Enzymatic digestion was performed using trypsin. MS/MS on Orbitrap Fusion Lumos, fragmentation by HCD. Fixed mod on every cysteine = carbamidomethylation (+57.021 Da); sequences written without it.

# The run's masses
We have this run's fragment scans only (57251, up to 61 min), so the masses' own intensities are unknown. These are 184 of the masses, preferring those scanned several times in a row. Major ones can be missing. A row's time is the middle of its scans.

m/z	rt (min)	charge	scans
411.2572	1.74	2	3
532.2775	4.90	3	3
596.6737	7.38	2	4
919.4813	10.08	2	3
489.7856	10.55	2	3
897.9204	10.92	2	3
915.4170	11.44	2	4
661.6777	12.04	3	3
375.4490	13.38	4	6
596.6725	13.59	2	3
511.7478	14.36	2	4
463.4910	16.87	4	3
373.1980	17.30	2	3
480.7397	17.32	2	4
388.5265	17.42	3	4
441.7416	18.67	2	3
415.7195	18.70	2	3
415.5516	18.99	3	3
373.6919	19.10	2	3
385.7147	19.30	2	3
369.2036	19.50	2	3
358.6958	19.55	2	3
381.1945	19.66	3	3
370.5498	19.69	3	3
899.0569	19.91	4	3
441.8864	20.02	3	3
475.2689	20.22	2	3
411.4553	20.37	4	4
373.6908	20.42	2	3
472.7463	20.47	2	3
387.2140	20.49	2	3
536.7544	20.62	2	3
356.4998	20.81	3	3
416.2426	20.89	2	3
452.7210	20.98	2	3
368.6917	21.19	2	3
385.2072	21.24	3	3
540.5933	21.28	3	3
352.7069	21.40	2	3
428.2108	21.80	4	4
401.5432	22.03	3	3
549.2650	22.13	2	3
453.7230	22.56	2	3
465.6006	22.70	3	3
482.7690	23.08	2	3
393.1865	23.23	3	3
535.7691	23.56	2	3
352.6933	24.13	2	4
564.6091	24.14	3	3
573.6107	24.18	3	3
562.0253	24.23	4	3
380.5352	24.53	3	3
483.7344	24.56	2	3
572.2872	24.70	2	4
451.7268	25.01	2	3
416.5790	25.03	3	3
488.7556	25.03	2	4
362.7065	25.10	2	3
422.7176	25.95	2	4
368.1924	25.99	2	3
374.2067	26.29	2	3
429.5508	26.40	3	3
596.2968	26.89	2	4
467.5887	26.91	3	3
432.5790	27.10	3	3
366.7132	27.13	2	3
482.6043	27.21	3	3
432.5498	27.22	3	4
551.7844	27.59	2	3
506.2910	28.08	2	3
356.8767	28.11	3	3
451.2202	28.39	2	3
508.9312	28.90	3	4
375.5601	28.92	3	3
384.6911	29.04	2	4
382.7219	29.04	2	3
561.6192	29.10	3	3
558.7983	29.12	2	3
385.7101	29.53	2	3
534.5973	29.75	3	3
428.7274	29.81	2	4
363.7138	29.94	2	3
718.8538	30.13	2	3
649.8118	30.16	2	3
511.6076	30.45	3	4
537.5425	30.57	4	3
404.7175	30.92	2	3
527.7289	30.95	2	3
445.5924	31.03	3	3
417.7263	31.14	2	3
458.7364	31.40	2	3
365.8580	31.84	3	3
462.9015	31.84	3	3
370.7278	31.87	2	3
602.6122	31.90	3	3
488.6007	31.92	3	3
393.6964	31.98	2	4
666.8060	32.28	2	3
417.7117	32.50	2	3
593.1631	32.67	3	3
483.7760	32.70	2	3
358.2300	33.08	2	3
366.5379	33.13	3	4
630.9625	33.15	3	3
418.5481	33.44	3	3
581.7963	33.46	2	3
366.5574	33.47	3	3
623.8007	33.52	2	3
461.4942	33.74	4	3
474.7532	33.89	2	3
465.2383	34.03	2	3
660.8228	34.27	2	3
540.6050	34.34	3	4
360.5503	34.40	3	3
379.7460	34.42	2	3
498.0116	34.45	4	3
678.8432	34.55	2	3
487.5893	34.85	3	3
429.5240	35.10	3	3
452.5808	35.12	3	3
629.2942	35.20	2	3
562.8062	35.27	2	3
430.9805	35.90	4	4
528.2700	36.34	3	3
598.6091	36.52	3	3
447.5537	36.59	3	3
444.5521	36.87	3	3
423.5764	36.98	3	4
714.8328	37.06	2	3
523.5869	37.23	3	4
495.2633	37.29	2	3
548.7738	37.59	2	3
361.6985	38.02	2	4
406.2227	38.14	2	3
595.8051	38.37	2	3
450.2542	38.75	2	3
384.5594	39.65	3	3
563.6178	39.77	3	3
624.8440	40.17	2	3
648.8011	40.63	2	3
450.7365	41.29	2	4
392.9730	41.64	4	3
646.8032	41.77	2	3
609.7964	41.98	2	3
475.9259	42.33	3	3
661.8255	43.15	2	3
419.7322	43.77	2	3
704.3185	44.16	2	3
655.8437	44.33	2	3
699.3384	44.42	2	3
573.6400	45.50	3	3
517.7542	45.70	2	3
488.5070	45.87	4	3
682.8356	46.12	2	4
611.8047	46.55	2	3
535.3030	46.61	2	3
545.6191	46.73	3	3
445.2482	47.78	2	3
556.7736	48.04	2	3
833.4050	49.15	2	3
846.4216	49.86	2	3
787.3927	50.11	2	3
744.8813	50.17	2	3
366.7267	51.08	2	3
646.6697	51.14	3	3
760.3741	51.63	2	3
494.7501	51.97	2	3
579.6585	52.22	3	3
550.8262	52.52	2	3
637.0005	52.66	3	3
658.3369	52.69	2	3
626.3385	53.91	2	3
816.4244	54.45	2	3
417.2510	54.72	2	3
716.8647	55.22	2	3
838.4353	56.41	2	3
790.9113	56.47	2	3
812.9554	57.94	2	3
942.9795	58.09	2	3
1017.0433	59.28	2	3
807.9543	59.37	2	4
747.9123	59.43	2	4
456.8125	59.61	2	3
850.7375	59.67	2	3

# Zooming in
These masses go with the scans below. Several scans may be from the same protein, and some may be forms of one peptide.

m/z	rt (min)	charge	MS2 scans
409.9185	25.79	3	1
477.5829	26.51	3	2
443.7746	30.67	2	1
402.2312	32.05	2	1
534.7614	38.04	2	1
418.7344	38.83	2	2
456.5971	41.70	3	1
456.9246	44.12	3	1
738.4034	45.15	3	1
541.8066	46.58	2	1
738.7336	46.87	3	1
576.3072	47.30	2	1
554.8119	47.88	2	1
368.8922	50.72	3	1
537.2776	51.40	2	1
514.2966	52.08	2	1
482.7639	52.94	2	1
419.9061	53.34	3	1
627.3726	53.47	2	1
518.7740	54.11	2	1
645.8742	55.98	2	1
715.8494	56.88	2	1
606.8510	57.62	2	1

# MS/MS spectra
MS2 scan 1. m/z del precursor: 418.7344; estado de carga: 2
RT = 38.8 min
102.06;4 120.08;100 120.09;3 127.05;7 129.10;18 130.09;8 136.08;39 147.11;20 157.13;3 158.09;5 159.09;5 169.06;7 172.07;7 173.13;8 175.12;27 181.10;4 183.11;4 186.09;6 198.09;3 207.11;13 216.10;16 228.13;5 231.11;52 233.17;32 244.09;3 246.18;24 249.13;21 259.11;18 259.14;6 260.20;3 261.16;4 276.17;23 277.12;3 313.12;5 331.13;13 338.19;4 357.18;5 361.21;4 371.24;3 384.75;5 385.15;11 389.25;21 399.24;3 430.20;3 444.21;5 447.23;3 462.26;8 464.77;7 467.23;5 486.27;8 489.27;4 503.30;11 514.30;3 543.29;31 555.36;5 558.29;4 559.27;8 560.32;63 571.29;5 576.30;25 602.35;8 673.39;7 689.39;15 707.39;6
Peaks accounted for: 147.11: y1 +K, 246.18: y2 +V, 361.21: y3 +D, 462.26: y4 +T, 576.30: y5 +N, 689.39: y6 +L, 261.16: b2 +FL, 129.10: y1-H2O, 130.09: y1-NH3, 558.29: y5-H2O, 559.27: y5-NH3, 233.17: a2, 313.12: int. NTD-H2O, 331.13: int. NTD, 430.20: int. NTDV, 444.21: int. LNTD, 120.08: immonium F
What it could be:
  FLNTDVK 99%

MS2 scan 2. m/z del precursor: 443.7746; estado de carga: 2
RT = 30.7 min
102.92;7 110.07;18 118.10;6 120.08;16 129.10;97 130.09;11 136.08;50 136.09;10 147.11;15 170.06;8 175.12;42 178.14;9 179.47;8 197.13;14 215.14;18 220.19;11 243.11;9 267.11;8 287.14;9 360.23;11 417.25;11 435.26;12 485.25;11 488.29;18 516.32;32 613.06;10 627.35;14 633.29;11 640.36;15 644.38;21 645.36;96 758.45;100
Peaks accounted for: 175.12: y1 +R, 417.25: y3 +LE, 516.32: y4 +V, 645.36: y5 +E, 758.45: y6 +L, 287.14: y2-NH3, 627.35: y5-H2O, 435.26: precursor-NH3++
What it could be:
  KLEVLER 75%
  KLEVIER 25%
The I/L forms fit the peaks equally well.
Protein: StAR-related lipid transfer protein 7, mitochondrial (STARD7, Q9NQZ5) (or a close relative)

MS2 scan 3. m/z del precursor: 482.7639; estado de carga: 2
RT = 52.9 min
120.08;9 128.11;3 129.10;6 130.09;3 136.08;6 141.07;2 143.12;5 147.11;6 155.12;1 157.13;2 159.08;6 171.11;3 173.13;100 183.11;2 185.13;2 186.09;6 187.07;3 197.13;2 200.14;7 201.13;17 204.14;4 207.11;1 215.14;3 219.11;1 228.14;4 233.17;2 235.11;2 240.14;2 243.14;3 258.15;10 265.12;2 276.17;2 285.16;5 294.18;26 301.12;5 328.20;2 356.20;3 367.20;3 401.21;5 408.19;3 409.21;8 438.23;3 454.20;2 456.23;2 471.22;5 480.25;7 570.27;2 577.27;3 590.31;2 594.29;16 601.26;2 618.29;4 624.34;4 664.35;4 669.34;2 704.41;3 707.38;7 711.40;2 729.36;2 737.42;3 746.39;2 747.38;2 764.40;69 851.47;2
Peaks accounted for: 147.11: y1 +K, 294.18: y2 +F, 409.21: y3 +D, 480.25: y4 +A, 594.29: y5 +N, 707.38: y6 +L, 764.40: y7 +G, 201.13: b2 +SL, 258.15: b3 +G, 129.10: y1-H2O, 130.09: y1-NH3, 276.17: y2-H2O, 577.27: y5-NH3, 746.39: y7-H2O, 747.38: y7-NH3, 183.11: b2-H2O, 240.14: b3-H2O, 173.13: a2, 143.12: int. LG-CO, 159.08: int. AD-CO, 171.11: int. LG, 186.09: int. NA, 187.07: int. AD, 200.14: int. LN-CO, 228.14: int. LN, 285.16: int. GLN, 301.12: int. NAD, 356.20: int. GLNA, 120.08: immonium F
What it could be:
  SLGLNADFK 99%

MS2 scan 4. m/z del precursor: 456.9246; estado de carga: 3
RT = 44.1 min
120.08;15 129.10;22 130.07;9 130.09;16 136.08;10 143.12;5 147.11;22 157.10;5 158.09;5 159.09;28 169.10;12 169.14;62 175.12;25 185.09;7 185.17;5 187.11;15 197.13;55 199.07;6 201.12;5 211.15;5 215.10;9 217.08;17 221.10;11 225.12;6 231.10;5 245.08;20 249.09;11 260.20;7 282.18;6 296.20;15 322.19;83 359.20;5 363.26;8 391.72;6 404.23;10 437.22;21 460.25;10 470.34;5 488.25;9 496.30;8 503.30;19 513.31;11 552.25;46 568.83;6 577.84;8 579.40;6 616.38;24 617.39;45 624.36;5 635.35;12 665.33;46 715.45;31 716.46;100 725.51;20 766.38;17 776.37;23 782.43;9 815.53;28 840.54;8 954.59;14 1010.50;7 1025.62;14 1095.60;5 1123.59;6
Peaks accounted for: 147.11: y1 +K, 260.20: y2 +I, 470.34: y4 +PL, 725.51: y6 +VR, 363.26: y6++, 840.54: y7 +D, 954.59: y8 +N, 1025.62: y9 +A, 513.31: y9++, 577.84: y10++ +Q[+0.9840], 635.35: y11++ +D, 215.10: b2 +VD, 129.10: y1-H2O, 130.09: y1-NH3, 568.83: y10-H2O++, 187.11: a2
What it could be:
  VDQ[+0.9840]ANDVRPLIK 99%

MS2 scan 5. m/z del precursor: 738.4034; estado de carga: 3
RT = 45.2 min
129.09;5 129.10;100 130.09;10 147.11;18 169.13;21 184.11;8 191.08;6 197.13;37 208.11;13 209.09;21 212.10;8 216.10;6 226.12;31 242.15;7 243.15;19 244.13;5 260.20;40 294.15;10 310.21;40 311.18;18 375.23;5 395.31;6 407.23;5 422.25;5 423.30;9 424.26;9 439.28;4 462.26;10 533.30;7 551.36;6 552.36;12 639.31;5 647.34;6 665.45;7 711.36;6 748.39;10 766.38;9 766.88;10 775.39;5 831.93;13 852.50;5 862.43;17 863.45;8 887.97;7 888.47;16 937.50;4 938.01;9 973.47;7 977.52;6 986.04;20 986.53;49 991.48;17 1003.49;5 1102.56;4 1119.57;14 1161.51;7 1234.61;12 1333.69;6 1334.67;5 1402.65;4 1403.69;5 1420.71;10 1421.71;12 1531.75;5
Peaks accounted for: 147.11: y1 +K, 260.20: y2 +L, 375.23: y3 +D, 462.26: y4 +S, 533.30: y5 +A, 647.34: y6 +N, 748.39: y7 +T, 862.43: y8 +N, 991.48: y9 +E, 1119.57: y10 +K, 1234.61: y11 +D, 1333.69: y12 +V, 1420.71: y13 +S, 887.97: y16++ +LLQ, 937.50: y17++ +V, 986.04: y18++ +P, 243.15: b2 +KN, 439.28: b4 +PV, 552.36: b5 +L, 665.45: b6 +L, 129.10: y1-H2O, 130.09: y1-NH3, 973.47: y9-H2O, 1102.56: y10-NH3, 1403.69: y13-NH3, 1531.75: y14-NH3, 766.38: y14-NH3++, 977.52: y18-NH3++, 226.12: b2-NH3, 422.25: b4-NH3, 310.21: int. PVL, 311.18: int. NPV, 423.30: int. PVLL, 424.26: int. NPVL, 551.36: int. PVLLQ, 766.88: y14-NH3++ 13C, 1421.71: y13 13C
What it could be:
  KNPVLLQSVDKENTNASDLK 99%

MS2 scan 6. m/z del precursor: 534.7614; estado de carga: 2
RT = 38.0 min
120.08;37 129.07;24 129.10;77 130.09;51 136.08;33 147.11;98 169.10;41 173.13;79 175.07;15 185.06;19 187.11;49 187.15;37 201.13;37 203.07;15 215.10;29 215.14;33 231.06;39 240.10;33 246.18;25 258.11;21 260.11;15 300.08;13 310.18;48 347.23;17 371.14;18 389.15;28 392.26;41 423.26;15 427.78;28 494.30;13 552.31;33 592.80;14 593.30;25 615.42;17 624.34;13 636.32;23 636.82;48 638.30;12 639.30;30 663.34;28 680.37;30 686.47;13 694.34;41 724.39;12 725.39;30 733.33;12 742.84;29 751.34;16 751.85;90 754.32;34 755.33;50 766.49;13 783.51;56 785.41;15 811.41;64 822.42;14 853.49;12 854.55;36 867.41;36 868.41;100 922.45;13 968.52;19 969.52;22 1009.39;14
Peaks accounted for: 147.11: y1 +K, 310.18: y2 +Y, 423.26: y3 +I, 552.31: y4 +E, 680.37: y5 +Q, 811.41: y6 +M, 258.11: b2 +EQ, 389.15: b3 +M, 129.10: y1-H2O, 130.09: y1-NH3, 663.34: y5-NH3, 922.45: y7-NH3, 240.10: b2-H2O, 371.14: b3-H2O, 136.08: immonium Y
What it could be:
  EQMQEIYK 99%

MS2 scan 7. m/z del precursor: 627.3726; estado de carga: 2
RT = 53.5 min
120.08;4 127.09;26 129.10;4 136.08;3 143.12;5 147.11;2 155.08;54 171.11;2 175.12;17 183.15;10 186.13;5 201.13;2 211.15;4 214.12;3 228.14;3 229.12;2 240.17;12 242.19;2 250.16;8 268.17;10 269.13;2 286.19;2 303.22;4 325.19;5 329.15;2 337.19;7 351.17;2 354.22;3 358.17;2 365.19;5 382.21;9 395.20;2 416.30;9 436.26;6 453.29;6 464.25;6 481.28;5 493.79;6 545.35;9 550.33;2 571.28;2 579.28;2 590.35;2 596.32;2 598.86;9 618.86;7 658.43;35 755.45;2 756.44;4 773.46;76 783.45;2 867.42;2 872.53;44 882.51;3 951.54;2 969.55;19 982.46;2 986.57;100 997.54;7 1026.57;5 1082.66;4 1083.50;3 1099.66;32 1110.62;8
Peaks accounted for: 175.12: y1 +R, 303.22: y2 +K, 416.30: y3 +L, 545.35: y4 +E, 658.43: y5 +L, 773.46: y6 +D, 872.53: y7 +V, 986.57: y8 +N, 493.79: y8++, 1099.66: y9 +I, 550.33: y9++, 598.86: y10++ +P, 155.08: b2 +GP, 268.17: b3 +I, 382.21: b4 +N, 481.28: b5 +V, 596.32: b6 +D, 286.19: y2-NH3, 755.45: y6-H2O, 969.55: y8-NH3, 590.35: y10-NH3++, 250.16: b3-H2O, 365.19: b4-NH3, 464.25: b5-NH3, 579.28: b6-NH3, 127.09: a2, 240.17: a3, 354.22: a4, 453.29: a5, 618.86: precursor-NH3++, 183.15: int. PI-CO, 186.13: int. NV-CO, 201.13: int. DL-CO, 211.15: int. PI, 214.12: int. NV, 228.14: int. IN, 229.12: int. DL, 242.19: int. LK, 325.19: int. PIN, 329.15: int. NVD, 358.17: int. DLE
What it could be:
  GPINVDLELKR 99%

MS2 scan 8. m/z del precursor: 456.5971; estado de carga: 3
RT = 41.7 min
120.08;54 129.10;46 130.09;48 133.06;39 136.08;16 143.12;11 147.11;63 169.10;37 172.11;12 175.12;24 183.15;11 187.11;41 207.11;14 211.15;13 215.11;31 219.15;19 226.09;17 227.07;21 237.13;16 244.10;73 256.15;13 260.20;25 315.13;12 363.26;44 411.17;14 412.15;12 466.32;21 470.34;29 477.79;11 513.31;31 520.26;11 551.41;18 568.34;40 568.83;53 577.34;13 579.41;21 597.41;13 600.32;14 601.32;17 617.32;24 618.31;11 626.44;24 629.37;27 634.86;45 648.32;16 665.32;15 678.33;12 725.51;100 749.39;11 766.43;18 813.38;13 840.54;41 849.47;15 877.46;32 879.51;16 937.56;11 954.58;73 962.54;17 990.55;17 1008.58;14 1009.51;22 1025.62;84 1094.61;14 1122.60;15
Compared with scan 4, this peptide measures about 0.98 Da lighter. Shared peaks include scan 4's y2, y4, y6, y6++, y7, y8, y9 and y9++. Moved by the same mass, divided by the ion's charge: scan 4's y10++ to 577.34, y11++ to 634.86.
Peaks accounted for: 147.11: y1 +K, 260.20: y2 +I, 470.34: y4 +PL, 626.44: y5 +R, 725.51: y6 +V, 363.26: y6++, 840.54: y7 +D, 954.58: y8 +N, 477.79: y8++, 1025.62: y9 +A, 513.31: y9++, 577.34: y10++ +Q, 634.86: y11++ +D, 215.11: b2 +VD, 129.10: y1-H2O, 130.09: y1-NH3, 937.56: y8-NH3, 1008.58: y9-NH3, 568.34: y10-H2O++, 568.83: y10-NH3++, 187.11: a2, 183.15: int. PL-CO, 211.15: int. PL, 244.10: int. DQ, 315.13: int. DQA, 466.32: int. VRPL
What it could be:
  VDQANDVRPLIK 99%

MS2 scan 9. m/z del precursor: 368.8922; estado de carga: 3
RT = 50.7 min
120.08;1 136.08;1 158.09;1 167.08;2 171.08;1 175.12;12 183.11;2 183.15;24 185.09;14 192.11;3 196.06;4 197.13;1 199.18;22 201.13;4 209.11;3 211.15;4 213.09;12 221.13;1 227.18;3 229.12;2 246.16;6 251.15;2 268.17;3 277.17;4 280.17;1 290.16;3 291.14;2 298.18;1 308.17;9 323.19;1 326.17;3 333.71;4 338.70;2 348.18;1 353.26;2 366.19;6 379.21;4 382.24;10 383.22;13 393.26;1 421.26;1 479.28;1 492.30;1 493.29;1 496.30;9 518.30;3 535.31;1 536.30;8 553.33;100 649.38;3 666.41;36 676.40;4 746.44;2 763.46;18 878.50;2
Peaks accounted for: 175.12: y1 +R, 246.16: y2 +A, 383.22: y3 +H, 192.11: y3++, 496.30: y4 +L, 553.33: y5 +G, 277.17: y5++, 666.41: y6 +I, 333.71: y6++, 763.46: y7 +P, 382.24: y7++, 878.50: y8 +D, 227.18: b2 +II, 158.09: y1-NH3, 366.19: y3-NH3, 479.28: y4-NH3, 536.30: y5-NH3, 649.38: y6-NH3, 746.44: y7-NH3, 199.18: a2, 183.15: int. PI-CO, 185.09: int. DP-CO, 201.13: int. ID-CO, 209.11: int. HA, 211.15: int. PI, 213.09: int. DP, 229.12: int. ID, 251.15: int. LH, 268.17: int. PIG, 308.17: int. GLH, 326.17: int. IDP, 379.21: int. GLHA, 421.26: int. IGLH
What it could be:
  IIDPIGLHAR 99%

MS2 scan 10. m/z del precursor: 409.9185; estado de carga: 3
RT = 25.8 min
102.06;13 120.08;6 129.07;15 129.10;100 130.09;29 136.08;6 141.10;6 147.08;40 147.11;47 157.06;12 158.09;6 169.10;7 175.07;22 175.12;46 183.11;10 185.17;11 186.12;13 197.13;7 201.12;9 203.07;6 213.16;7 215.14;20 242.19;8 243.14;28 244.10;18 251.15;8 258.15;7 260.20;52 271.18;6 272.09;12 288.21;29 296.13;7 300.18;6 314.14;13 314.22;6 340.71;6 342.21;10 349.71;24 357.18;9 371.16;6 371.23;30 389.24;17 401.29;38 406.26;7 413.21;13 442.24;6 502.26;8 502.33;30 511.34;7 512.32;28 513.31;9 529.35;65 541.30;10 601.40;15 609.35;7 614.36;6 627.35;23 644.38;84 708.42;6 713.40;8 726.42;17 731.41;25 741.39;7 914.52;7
Peaks accounted for: 147.11: y1 +K, 260.20: y2 +I, 389.24: y3 +E, 502.33: y4 +I, 601.40: y5 +V, 914.52: y8 +PSE, 186.12: b2 +GK, 314.22: b3 +K, 627.35: b6 +PSE, 726.42: b7 +V, 129.10: y1-H2O, 130.09: y1-NH3, 242.19: y2-H2O, 371.23: y3-H2O, 713.40: y6-NH3, 513.31: y9-NH3++, 169.10: b2-NH3, 609.35: b6-H2O, 708.42: b7-H2O, 296.13: int. PSE-H2O, 314.14: int. PSE, 342.21: int. EVI, 413.21: int. PSEV, 442.24: int. KPSE, 102.06: immonium E
What it could be:
  GKKPSEVIEIK 99%

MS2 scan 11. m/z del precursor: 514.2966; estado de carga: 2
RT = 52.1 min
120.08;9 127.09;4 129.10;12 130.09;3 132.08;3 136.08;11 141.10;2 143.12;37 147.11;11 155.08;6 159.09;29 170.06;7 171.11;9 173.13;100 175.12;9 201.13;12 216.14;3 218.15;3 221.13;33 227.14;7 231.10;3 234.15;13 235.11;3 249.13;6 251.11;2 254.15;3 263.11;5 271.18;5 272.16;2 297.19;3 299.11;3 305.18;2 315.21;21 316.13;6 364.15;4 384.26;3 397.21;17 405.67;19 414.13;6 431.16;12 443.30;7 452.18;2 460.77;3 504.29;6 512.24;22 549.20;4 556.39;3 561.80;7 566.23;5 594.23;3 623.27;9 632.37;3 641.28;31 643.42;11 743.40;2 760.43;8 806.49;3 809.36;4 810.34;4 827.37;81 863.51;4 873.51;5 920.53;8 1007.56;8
Peaks accounted for: 147.11: y1 +K, 305.18: y3 +GT, 632.37: y6 +DIV, 760.43: y7 +Q, 873.51: y8 +I, 155.08: b2 +GP, 129.10: y1-H2O, 130.09: y1-NH3, 743.40: y7-NH3, 127.09: a2
What it could be:
  GPIQDIVGTK 90%
Probable second peptide in the scan: GITFDSGGYSLKPAK/3 at m/z 514.28, with 171.11: b2, 218.15: y2, 315.21: y3, 443.30: y4, 556.39: y5, 643.42: y6, 806.49: y7, 863.51: y8, 920.53: y9, 1007.56: y10

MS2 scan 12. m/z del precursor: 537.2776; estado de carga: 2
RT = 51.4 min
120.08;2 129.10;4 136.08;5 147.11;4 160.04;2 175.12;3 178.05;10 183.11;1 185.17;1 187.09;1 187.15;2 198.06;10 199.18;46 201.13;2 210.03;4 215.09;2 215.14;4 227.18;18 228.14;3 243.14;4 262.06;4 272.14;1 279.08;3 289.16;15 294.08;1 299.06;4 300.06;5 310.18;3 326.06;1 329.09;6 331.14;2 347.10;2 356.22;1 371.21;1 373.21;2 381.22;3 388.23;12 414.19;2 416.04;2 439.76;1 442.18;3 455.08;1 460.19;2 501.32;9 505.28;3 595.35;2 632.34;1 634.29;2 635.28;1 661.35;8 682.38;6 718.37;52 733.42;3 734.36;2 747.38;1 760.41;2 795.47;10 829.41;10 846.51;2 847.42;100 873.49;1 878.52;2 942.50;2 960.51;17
Peaks accounted for: 147.11: y1 +K, 310.18: y2 +Y, 381.22: y3 +A, 595.35: y5 +TI, 682.38: y6 +S, 795.47: y7 +L, 942.50: y8 +M[+15.9949], 279.08: b2 +MM[+15.9949], 129.10: y1-H2O, 215.09: b2-CH4SO, 505.28: precursor-CH4SO++, 136.08: immonium Y
What it could be:
  MM[+15.9949]LSTIAYK 70%
  M[+15.9949]MLSTIAYK 20%
These differ only in where the modification sits.

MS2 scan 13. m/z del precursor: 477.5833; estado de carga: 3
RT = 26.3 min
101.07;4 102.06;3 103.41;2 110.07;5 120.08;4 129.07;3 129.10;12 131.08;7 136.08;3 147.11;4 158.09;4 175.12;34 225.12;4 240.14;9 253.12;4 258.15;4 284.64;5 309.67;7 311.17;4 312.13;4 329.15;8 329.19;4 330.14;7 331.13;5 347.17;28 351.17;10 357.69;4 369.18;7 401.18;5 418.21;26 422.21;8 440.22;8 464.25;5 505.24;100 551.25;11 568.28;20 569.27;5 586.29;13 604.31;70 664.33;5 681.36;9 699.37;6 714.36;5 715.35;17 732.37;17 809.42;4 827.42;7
Peaks accounted for: 175.12: y1 +R, 347.17: y3 +GD, 418.21: y4 +A, 505.24: y5 +S, 253.12: y5++, 604.31: y6 +V, 732.37: y7 +Q, 258.15: b2 +EK, 329.19: b3 +A, 586.29: b5 +EQ, 699.37: b6 +L, 827.42: b7 +Q, 158.09: y1-NH3, 330.14: y3-NH3, 401.18: y4-NH3, 714.36: y7-H2O, 715.35: y7-NH3, 357.69: y7-H2O++, 240.14: b2-H2O, 311.17: b3-H2O, 440.22: b4-H2O, 568.28: b5-H2O, 569.27: b5-NH3, 284.64: b5-H2O++, 681.36: b6-H2O, 809.42: b7-H2O, 102.06: a1, 129.07: int. AG, 329.15: int. AEQ, 331.13: int. SAGD, 101.07: immonium Q
What it could be:
  EKAEQLQVSAGDR 99%

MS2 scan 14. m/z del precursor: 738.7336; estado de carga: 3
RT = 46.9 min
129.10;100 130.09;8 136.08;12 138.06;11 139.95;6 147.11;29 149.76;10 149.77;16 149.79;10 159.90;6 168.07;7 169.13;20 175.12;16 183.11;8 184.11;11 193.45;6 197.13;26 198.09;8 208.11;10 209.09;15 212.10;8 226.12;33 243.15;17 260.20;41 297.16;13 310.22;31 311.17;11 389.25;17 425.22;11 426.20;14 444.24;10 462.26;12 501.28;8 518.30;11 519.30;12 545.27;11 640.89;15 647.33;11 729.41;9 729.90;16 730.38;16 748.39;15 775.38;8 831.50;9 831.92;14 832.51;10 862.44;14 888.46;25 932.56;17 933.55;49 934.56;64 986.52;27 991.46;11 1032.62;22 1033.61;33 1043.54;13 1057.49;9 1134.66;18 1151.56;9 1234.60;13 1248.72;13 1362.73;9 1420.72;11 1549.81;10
Against scan 5, this peptide measures about 0.99 Da heavier. Shared peaks include that scan's y2, y4, y6, y7, y8, y9, y11 and y13. Shifted by that mass, divided by the ion's charge: scan 5's y16++ to 888.46, y18++ to 986.52.
Peaks accounted for: 147.11: y1 +K, 260.20: y2 +L, 462.26: y4 +SD, 647.33: y6 +NA, 748.39: y7 +T, 862.44: y8 +N, 991.46: y9 +E, 1234.60: y11 +DK, 1420.72: y13 +SV, 775.38: y14++ +Q[+0.9840], 831.92: y15++ +L, 888.46: y16++ +L, 986.52: y18++ +PV, 1043.54: y19++ +N, 243.15: b2 +KN, 129.10: y1-H2O, 130.09: y1-NH3, 730.38: y7-H2O, 226.12: b2-NH3, 1549.81: b14-H2O, 310.22: int. PVL, 311.17: int. NPV
What it could be:
  KNPVLLQ[+0.9840]SVDKENTNASDLK 98%

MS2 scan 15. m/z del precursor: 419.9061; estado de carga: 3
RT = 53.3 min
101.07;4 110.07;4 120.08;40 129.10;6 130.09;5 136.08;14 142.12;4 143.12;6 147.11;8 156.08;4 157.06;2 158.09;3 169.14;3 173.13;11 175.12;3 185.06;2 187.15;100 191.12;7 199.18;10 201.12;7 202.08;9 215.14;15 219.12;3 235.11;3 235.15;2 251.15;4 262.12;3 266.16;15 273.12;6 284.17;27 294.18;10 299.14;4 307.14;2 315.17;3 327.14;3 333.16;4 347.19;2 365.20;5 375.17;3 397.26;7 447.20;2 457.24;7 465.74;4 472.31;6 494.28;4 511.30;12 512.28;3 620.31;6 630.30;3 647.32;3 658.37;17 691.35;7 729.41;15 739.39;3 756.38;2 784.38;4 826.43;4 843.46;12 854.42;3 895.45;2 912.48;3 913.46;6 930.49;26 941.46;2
Peaks accounted for: 147.11: y1 +K, 284.17: y2 +H, 397.26: y3 +I, 511.30: y4 +N, 658.37: y5 +F, 729.41: y6 +A, 843.46: y7 +N, 930.49: y8 +S, 465.74: y8++, 215.14: b2 +TL, 129.10: y1-H2O, 130.09: y1-NH3, 266.16: y2-H2O, 494.28: y4-NH3, 826.43: y7-NH3, 912.48: y8-H2O, 913.46: y8-NH3, 512.28: b5-NH3, 187.15: a2, 173.13: int. IS-CO, 191.12: int. AF-CO, 201.12: int. IS, 202.08: int. SN, 219.12: int. AF, 251.15: int. IH, 262.12: int. FN, 273.12: int. SNA, 315.17: int. ISN, 333.16: int. NAF, 447.20: int. NAFN, 110.07: immonium H, 120.08: immonium F
What it could be:
  TLISNAFNIHK 99%

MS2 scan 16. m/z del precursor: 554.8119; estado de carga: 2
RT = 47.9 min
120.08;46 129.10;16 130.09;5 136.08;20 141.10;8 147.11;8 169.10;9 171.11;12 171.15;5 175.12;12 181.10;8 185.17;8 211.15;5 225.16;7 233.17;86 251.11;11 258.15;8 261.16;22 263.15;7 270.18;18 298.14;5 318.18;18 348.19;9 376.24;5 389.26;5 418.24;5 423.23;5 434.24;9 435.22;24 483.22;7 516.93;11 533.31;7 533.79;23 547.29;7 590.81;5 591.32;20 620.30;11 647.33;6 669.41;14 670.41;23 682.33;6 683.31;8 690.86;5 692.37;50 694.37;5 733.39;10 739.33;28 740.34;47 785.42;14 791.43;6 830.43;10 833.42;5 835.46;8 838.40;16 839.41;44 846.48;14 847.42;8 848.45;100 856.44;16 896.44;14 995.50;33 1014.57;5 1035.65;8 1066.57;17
Peaks accounted for: 147.11: y1 +K, 348.19: y4 +GSG, 435.22: y5 +S, 591.32: y7 +GV, 692.37: y8 +T, 791.43: y9 +V, 848.45: y10 +G, 261.16: b2 +FI, 318.18: b3 +G, 129.10: y1-H2O, 130.09: y1-NH3, 233.17: a2, 258.15: int. GVT, 270.18: int. IGV, 120.08: immonium F
What it could be:
  FIGVTGVSGSGK 90%
Probable second peptide in the scan: IPAEANPLADHVSATR/3 at m/z 554.63, with 175.12: y1, 211.15: b2, 434.24: y4, 533.31: y5, 856.44: y8, 1066.57: y10

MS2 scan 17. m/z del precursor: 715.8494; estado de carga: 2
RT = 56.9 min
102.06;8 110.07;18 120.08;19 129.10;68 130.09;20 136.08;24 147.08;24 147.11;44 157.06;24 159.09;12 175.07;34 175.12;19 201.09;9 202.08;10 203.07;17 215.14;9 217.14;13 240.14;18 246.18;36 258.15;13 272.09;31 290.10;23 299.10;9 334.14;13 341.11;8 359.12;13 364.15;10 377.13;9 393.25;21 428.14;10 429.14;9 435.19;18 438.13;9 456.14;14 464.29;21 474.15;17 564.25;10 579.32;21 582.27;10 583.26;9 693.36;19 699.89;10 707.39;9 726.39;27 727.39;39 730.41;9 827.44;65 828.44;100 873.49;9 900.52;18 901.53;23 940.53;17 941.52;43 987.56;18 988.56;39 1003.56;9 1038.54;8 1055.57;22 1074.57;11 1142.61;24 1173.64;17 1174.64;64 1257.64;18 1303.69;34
Peaks accounted for: 147.11: y1 +K, 246.18: y2 +V, 393.25: y3 +F, 464.29: y4 +A, 579.32: y5 +D, 726.39: y6 +F, 827.44: y7 +T, 940.53: y8 +L, 175.07: b2 +SS, 290.10: b3 +D, 377.13: b4 +S, 129.10: y1-H2O, 130.09: y1-NH3, 157.06: b2-H2O, 272.09: b3-H2O, 359.12: b4-H2O, 474.15: b5-NH3, 147.08: a2, 334.14: int. FDA, 364.15: int. TFD, 435.19: int. TFDA, 120.08: immonium F
What it could be:
  SSDSNLTFDAFVK 99%

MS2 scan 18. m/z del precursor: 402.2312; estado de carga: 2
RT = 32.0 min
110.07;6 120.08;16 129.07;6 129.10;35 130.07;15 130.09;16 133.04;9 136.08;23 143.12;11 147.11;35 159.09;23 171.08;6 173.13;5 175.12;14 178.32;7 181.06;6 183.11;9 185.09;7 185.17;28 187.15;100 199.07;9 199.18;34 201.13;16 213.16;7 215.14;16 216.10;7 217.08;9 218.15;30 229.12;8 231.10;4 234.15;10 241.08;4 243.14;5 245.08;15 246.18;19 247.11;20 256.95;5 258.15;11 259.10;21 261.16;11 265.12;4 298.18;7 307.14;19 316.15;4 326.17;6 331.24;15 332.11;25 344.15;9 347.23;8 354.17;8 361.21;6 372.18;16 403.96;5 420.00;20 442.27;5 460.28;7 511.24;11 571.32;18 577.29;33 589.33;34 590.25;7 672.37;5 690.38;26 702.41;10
Peaks accounted for: 147.11: y1 +K, 218.15: y2 +A, 331.24: y3 +I, 460.28: y4 +E, 589.33: y5 +E, 702.41: y6 +L, 215.14: b2 +TL, 129.10: y1-H2O, 130.09: y1-NH3, 201.13: y2-NH3, 442.27: y4-H2O, 571.32: y5-H2O, 326.17: b3-H2O, 187.15: a2
What it could be:
  TLEEIAK 99%

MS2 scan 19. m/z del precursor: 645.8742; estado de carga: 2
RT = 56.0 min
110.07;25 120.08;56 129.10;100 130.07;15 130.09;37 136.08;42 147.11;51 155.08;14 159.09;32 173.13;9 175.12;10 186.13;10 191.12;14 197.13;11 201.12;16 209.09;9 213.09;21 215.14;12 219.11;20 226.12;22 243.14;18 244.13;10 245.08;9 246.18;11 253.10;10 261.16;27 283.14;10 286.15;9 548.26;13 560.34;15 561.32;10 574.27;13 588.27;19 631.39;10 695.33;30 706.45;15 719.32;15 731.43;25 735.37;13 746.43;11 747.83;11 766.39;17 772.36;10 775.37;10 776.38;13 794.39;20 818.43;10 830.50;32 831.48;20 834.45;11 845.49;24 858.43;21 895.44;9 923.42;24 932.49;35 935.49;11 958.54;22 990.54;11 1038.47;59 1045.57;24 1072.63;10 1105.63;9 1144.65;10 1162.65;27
Peaks accounted for: 147.11: y1 +K, 246.18: y2 +V, 560.34: y5 +SNL, 631.39: y6 +A, 845.49: y8 +DV, 1105.63: y10 +FI, 1162.65: y11 +G, 186.13: b2 +KG, 932.49: b9, 1045.57: b10 +L, 1144.65: b11 +V, 129.10: y1-H2O, 130.09: y1-NH3, 120.08: immonium F
What it could be:
  KGFIDVASNLVK 90%

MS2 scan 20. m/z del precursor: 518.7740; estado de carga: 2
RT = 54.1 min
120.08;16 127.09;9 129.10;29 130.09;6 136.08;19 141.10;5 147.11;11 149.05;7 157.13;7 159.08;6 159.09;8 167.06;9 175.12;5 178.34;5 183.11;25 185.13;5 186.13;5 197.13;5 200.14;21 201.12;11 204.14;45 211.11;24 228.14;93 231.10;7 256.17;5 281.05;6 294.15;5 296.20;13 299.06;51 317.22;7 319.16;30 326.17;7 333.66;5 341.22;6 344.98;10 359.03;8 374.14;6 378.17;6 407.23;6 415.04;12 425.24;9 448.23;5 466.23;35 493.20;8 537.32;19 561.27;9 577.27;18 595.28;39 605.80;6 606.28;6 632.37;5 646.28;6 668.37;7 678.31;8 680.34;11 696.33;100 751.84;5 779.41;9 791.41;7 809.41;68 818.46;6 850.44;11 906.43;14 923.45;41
Peaks accounted for: 147.11: y1 +K, 204.14: y2 +G, 319.16: y3 +D, 466.23: y4 +F, 595.28: y5 +E, 696.33: y6 +T, 809.41: y7 +I, 923.45: y8 +N, 228.14: b2 +LN, 341.22: b3 +I, 129.10: y1-H2O, 130.09: y1-NH3, 186.13: y2-H2O, 577.27: y5-H2O, 678.31: y6-H2O, 791.41: y7-H2O, 906.43: y8-NH3, 211.11: b2-NH3, 425.24: b4-NH3, 200.14: a2, 493.20: int. TEFD, 120.08: immonium F
What it could be:
  LNITEFDGK 99%

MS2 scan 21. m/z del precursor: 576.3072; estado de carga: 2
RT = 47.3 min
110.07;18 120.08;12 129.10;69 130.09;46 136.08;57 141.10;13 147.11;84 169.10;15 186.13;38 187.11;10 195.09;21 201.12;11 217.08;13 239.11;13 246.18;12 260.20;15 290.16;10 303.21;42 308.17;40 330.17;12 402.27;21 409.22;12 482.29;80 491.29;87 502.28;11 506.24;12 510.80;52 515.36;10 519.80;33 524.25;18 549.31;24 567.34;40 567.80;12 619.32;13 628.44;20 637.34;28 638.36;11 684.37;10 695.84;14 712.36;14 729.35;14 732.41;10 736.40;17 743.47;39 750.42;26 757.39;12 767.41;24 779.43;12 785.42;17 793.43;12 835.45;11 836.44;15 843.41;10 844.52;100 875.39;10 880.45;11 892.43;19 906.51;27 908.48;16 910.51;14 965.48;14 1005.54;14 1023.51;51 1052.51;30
Peaks accounted for: 147.11: y1 +K, 260.20: y2 +L, 779.43: y6, 908.48: y7 +E, 1023.51: y8 +D, 729.35: b6, 892.43: b7 +Y, 129.10: y1-H2O, 130.09: y1-NH3, 875.39: b7-NH3, 567.80: precursor-NH3++, 136.08: immonium Y
What it could be:
  KDELENYLK 99%

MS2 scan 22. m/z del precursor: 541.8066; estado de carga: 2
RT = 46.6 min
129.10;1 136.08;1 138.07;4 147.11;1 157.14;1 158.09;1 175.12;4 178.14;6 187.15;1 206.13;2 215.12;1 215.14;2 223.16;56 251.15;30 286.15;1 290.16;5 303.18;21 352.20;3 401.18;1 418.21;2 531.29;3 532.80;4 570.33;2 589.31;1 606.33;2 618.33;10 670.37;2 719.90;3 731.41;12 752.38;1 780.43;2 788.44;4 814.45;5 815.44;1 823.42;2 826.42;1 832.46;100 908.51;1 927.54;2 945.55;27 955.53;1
Peaks accounted for: 175.12: y1 +R, 303.18: y3 +AG, 418.21: y4 +D, 531.29: y5 +L, 618.33: y6 +S, 731.41: y7 +L, 832.46: y8 +T, 945.55: y9 +I, 251.15: b2 +HI, 352.20: b3 +T, 780.43: b7, 158.09: y1-NH3, 215.12: y2-NH3, 286.15: y3-NH3, 401.18: y4-NH3, 814.45: y8-H2O, 927.54: y9-H2O, 223.16: a2, 532.80: precursor-H2O++, 187.15: int. IT-CO, 215.14: int. IT
What it could be:
  HITLSLDAGR 99%

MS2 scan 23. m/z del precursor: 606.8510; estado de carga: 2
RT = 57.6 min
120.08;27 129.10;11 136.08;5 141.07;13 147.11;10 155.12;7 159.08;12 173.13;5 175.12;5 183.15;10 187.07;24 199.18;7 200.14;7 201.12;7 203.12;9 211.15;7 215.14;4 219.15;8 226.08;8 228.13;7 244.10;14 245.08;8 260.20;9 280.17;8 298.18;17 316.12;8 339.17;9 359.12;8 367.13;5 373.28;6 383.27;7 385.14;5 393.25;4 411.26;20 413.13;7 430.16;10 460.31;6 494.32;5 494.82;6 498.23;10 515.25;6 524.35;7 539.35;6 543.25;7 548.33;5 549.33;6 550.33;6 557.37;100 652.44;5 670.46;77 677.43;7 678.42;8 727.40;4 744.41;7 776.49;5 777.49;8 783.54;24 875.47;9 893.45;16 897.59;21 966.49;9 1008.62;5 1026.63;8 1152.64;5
Peaks accounted for: 147.11: y1 +K, 260.20: y2 +L, 373.28: y3 +L, 460.31: y4 +S, 557.37: y5 +P, 670.46: y6 +L, 783.54: y7 +I, 897.59: y8 +N, 1026.63: y9 +E, 187.07: b2 +AD, 316.12: b3 +E, 430.16: b4 +N, 543.25: b5 +I, 129.10: y1-H2O, 539.35: y5-H2O, 652.44: y6-H2O, 383.27: y7-H2O++, 1008.62: y9-H2O, 413.13: b4-NH3, 159.08: a2, 515.25: a5, 173.13: int. SL-CO, 183.15: int. LP-CO, 200.14: int. NI-CO, 201.12: int. SL, 211.15: int. LP, 226.08: int. EN-H2O, 228.13: int. NI, 244.10: int. EN, 245.08: int. DE, 280.17: int. LPS-H2O, 298.18: int. LPS, 359.12: int. DEN, 411.26: int. ILPS
What it could be:
  ADENILPSLLK 99%

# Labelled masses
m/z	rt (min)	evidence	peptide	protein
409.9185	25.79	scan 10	GKKPSEVIEIK	-
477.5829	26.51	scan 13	EKAEQLQVSAGDR	-
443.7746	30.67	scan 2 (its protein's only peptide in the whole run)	KLEVLER (I or L uncertain)	STARD7 (or a close relative) (rests on one peptide)
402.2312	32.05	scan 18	TLEEIAK	-
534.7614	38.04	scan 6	EQMQEIYK	-
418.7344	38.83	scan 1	FLNTDVK	-
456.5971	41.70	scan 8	VDQANDVRPLIK	-
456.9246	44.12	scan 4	VDQ[+0.9840]ANDVRPLIK	-
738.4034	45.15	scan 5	KNPVLLQSVDKENTNASDLK	-
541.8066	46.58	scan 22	HITLSLDAGR	-
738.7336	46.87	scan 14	KNPVLLQ[+0.9840]SVDKENTNASDLK	-
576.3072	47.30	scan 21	KDELENYLK	-
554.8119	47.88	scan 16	FIGVTGVSGSGK	-
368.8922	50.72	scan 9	IIDPIGLHAR	-
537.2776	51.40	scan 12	MM[+15.9949]LSTIAYK (site uncertain)	-
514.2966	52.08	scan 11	GPIQDIVGTK	-
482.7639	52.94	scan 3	SLGLNADFK	-
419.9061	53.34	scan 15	TLISNAFNIHK	-
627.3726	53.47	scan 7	GPINVDLELKR	-
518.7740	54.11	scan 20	LNITEFDGK	-
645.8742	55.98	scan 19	KGFIDVASNLVK	-
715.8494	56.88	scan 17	SSDSNLTFDAFVK	-
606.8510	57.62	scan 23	ADENILPSLLK	-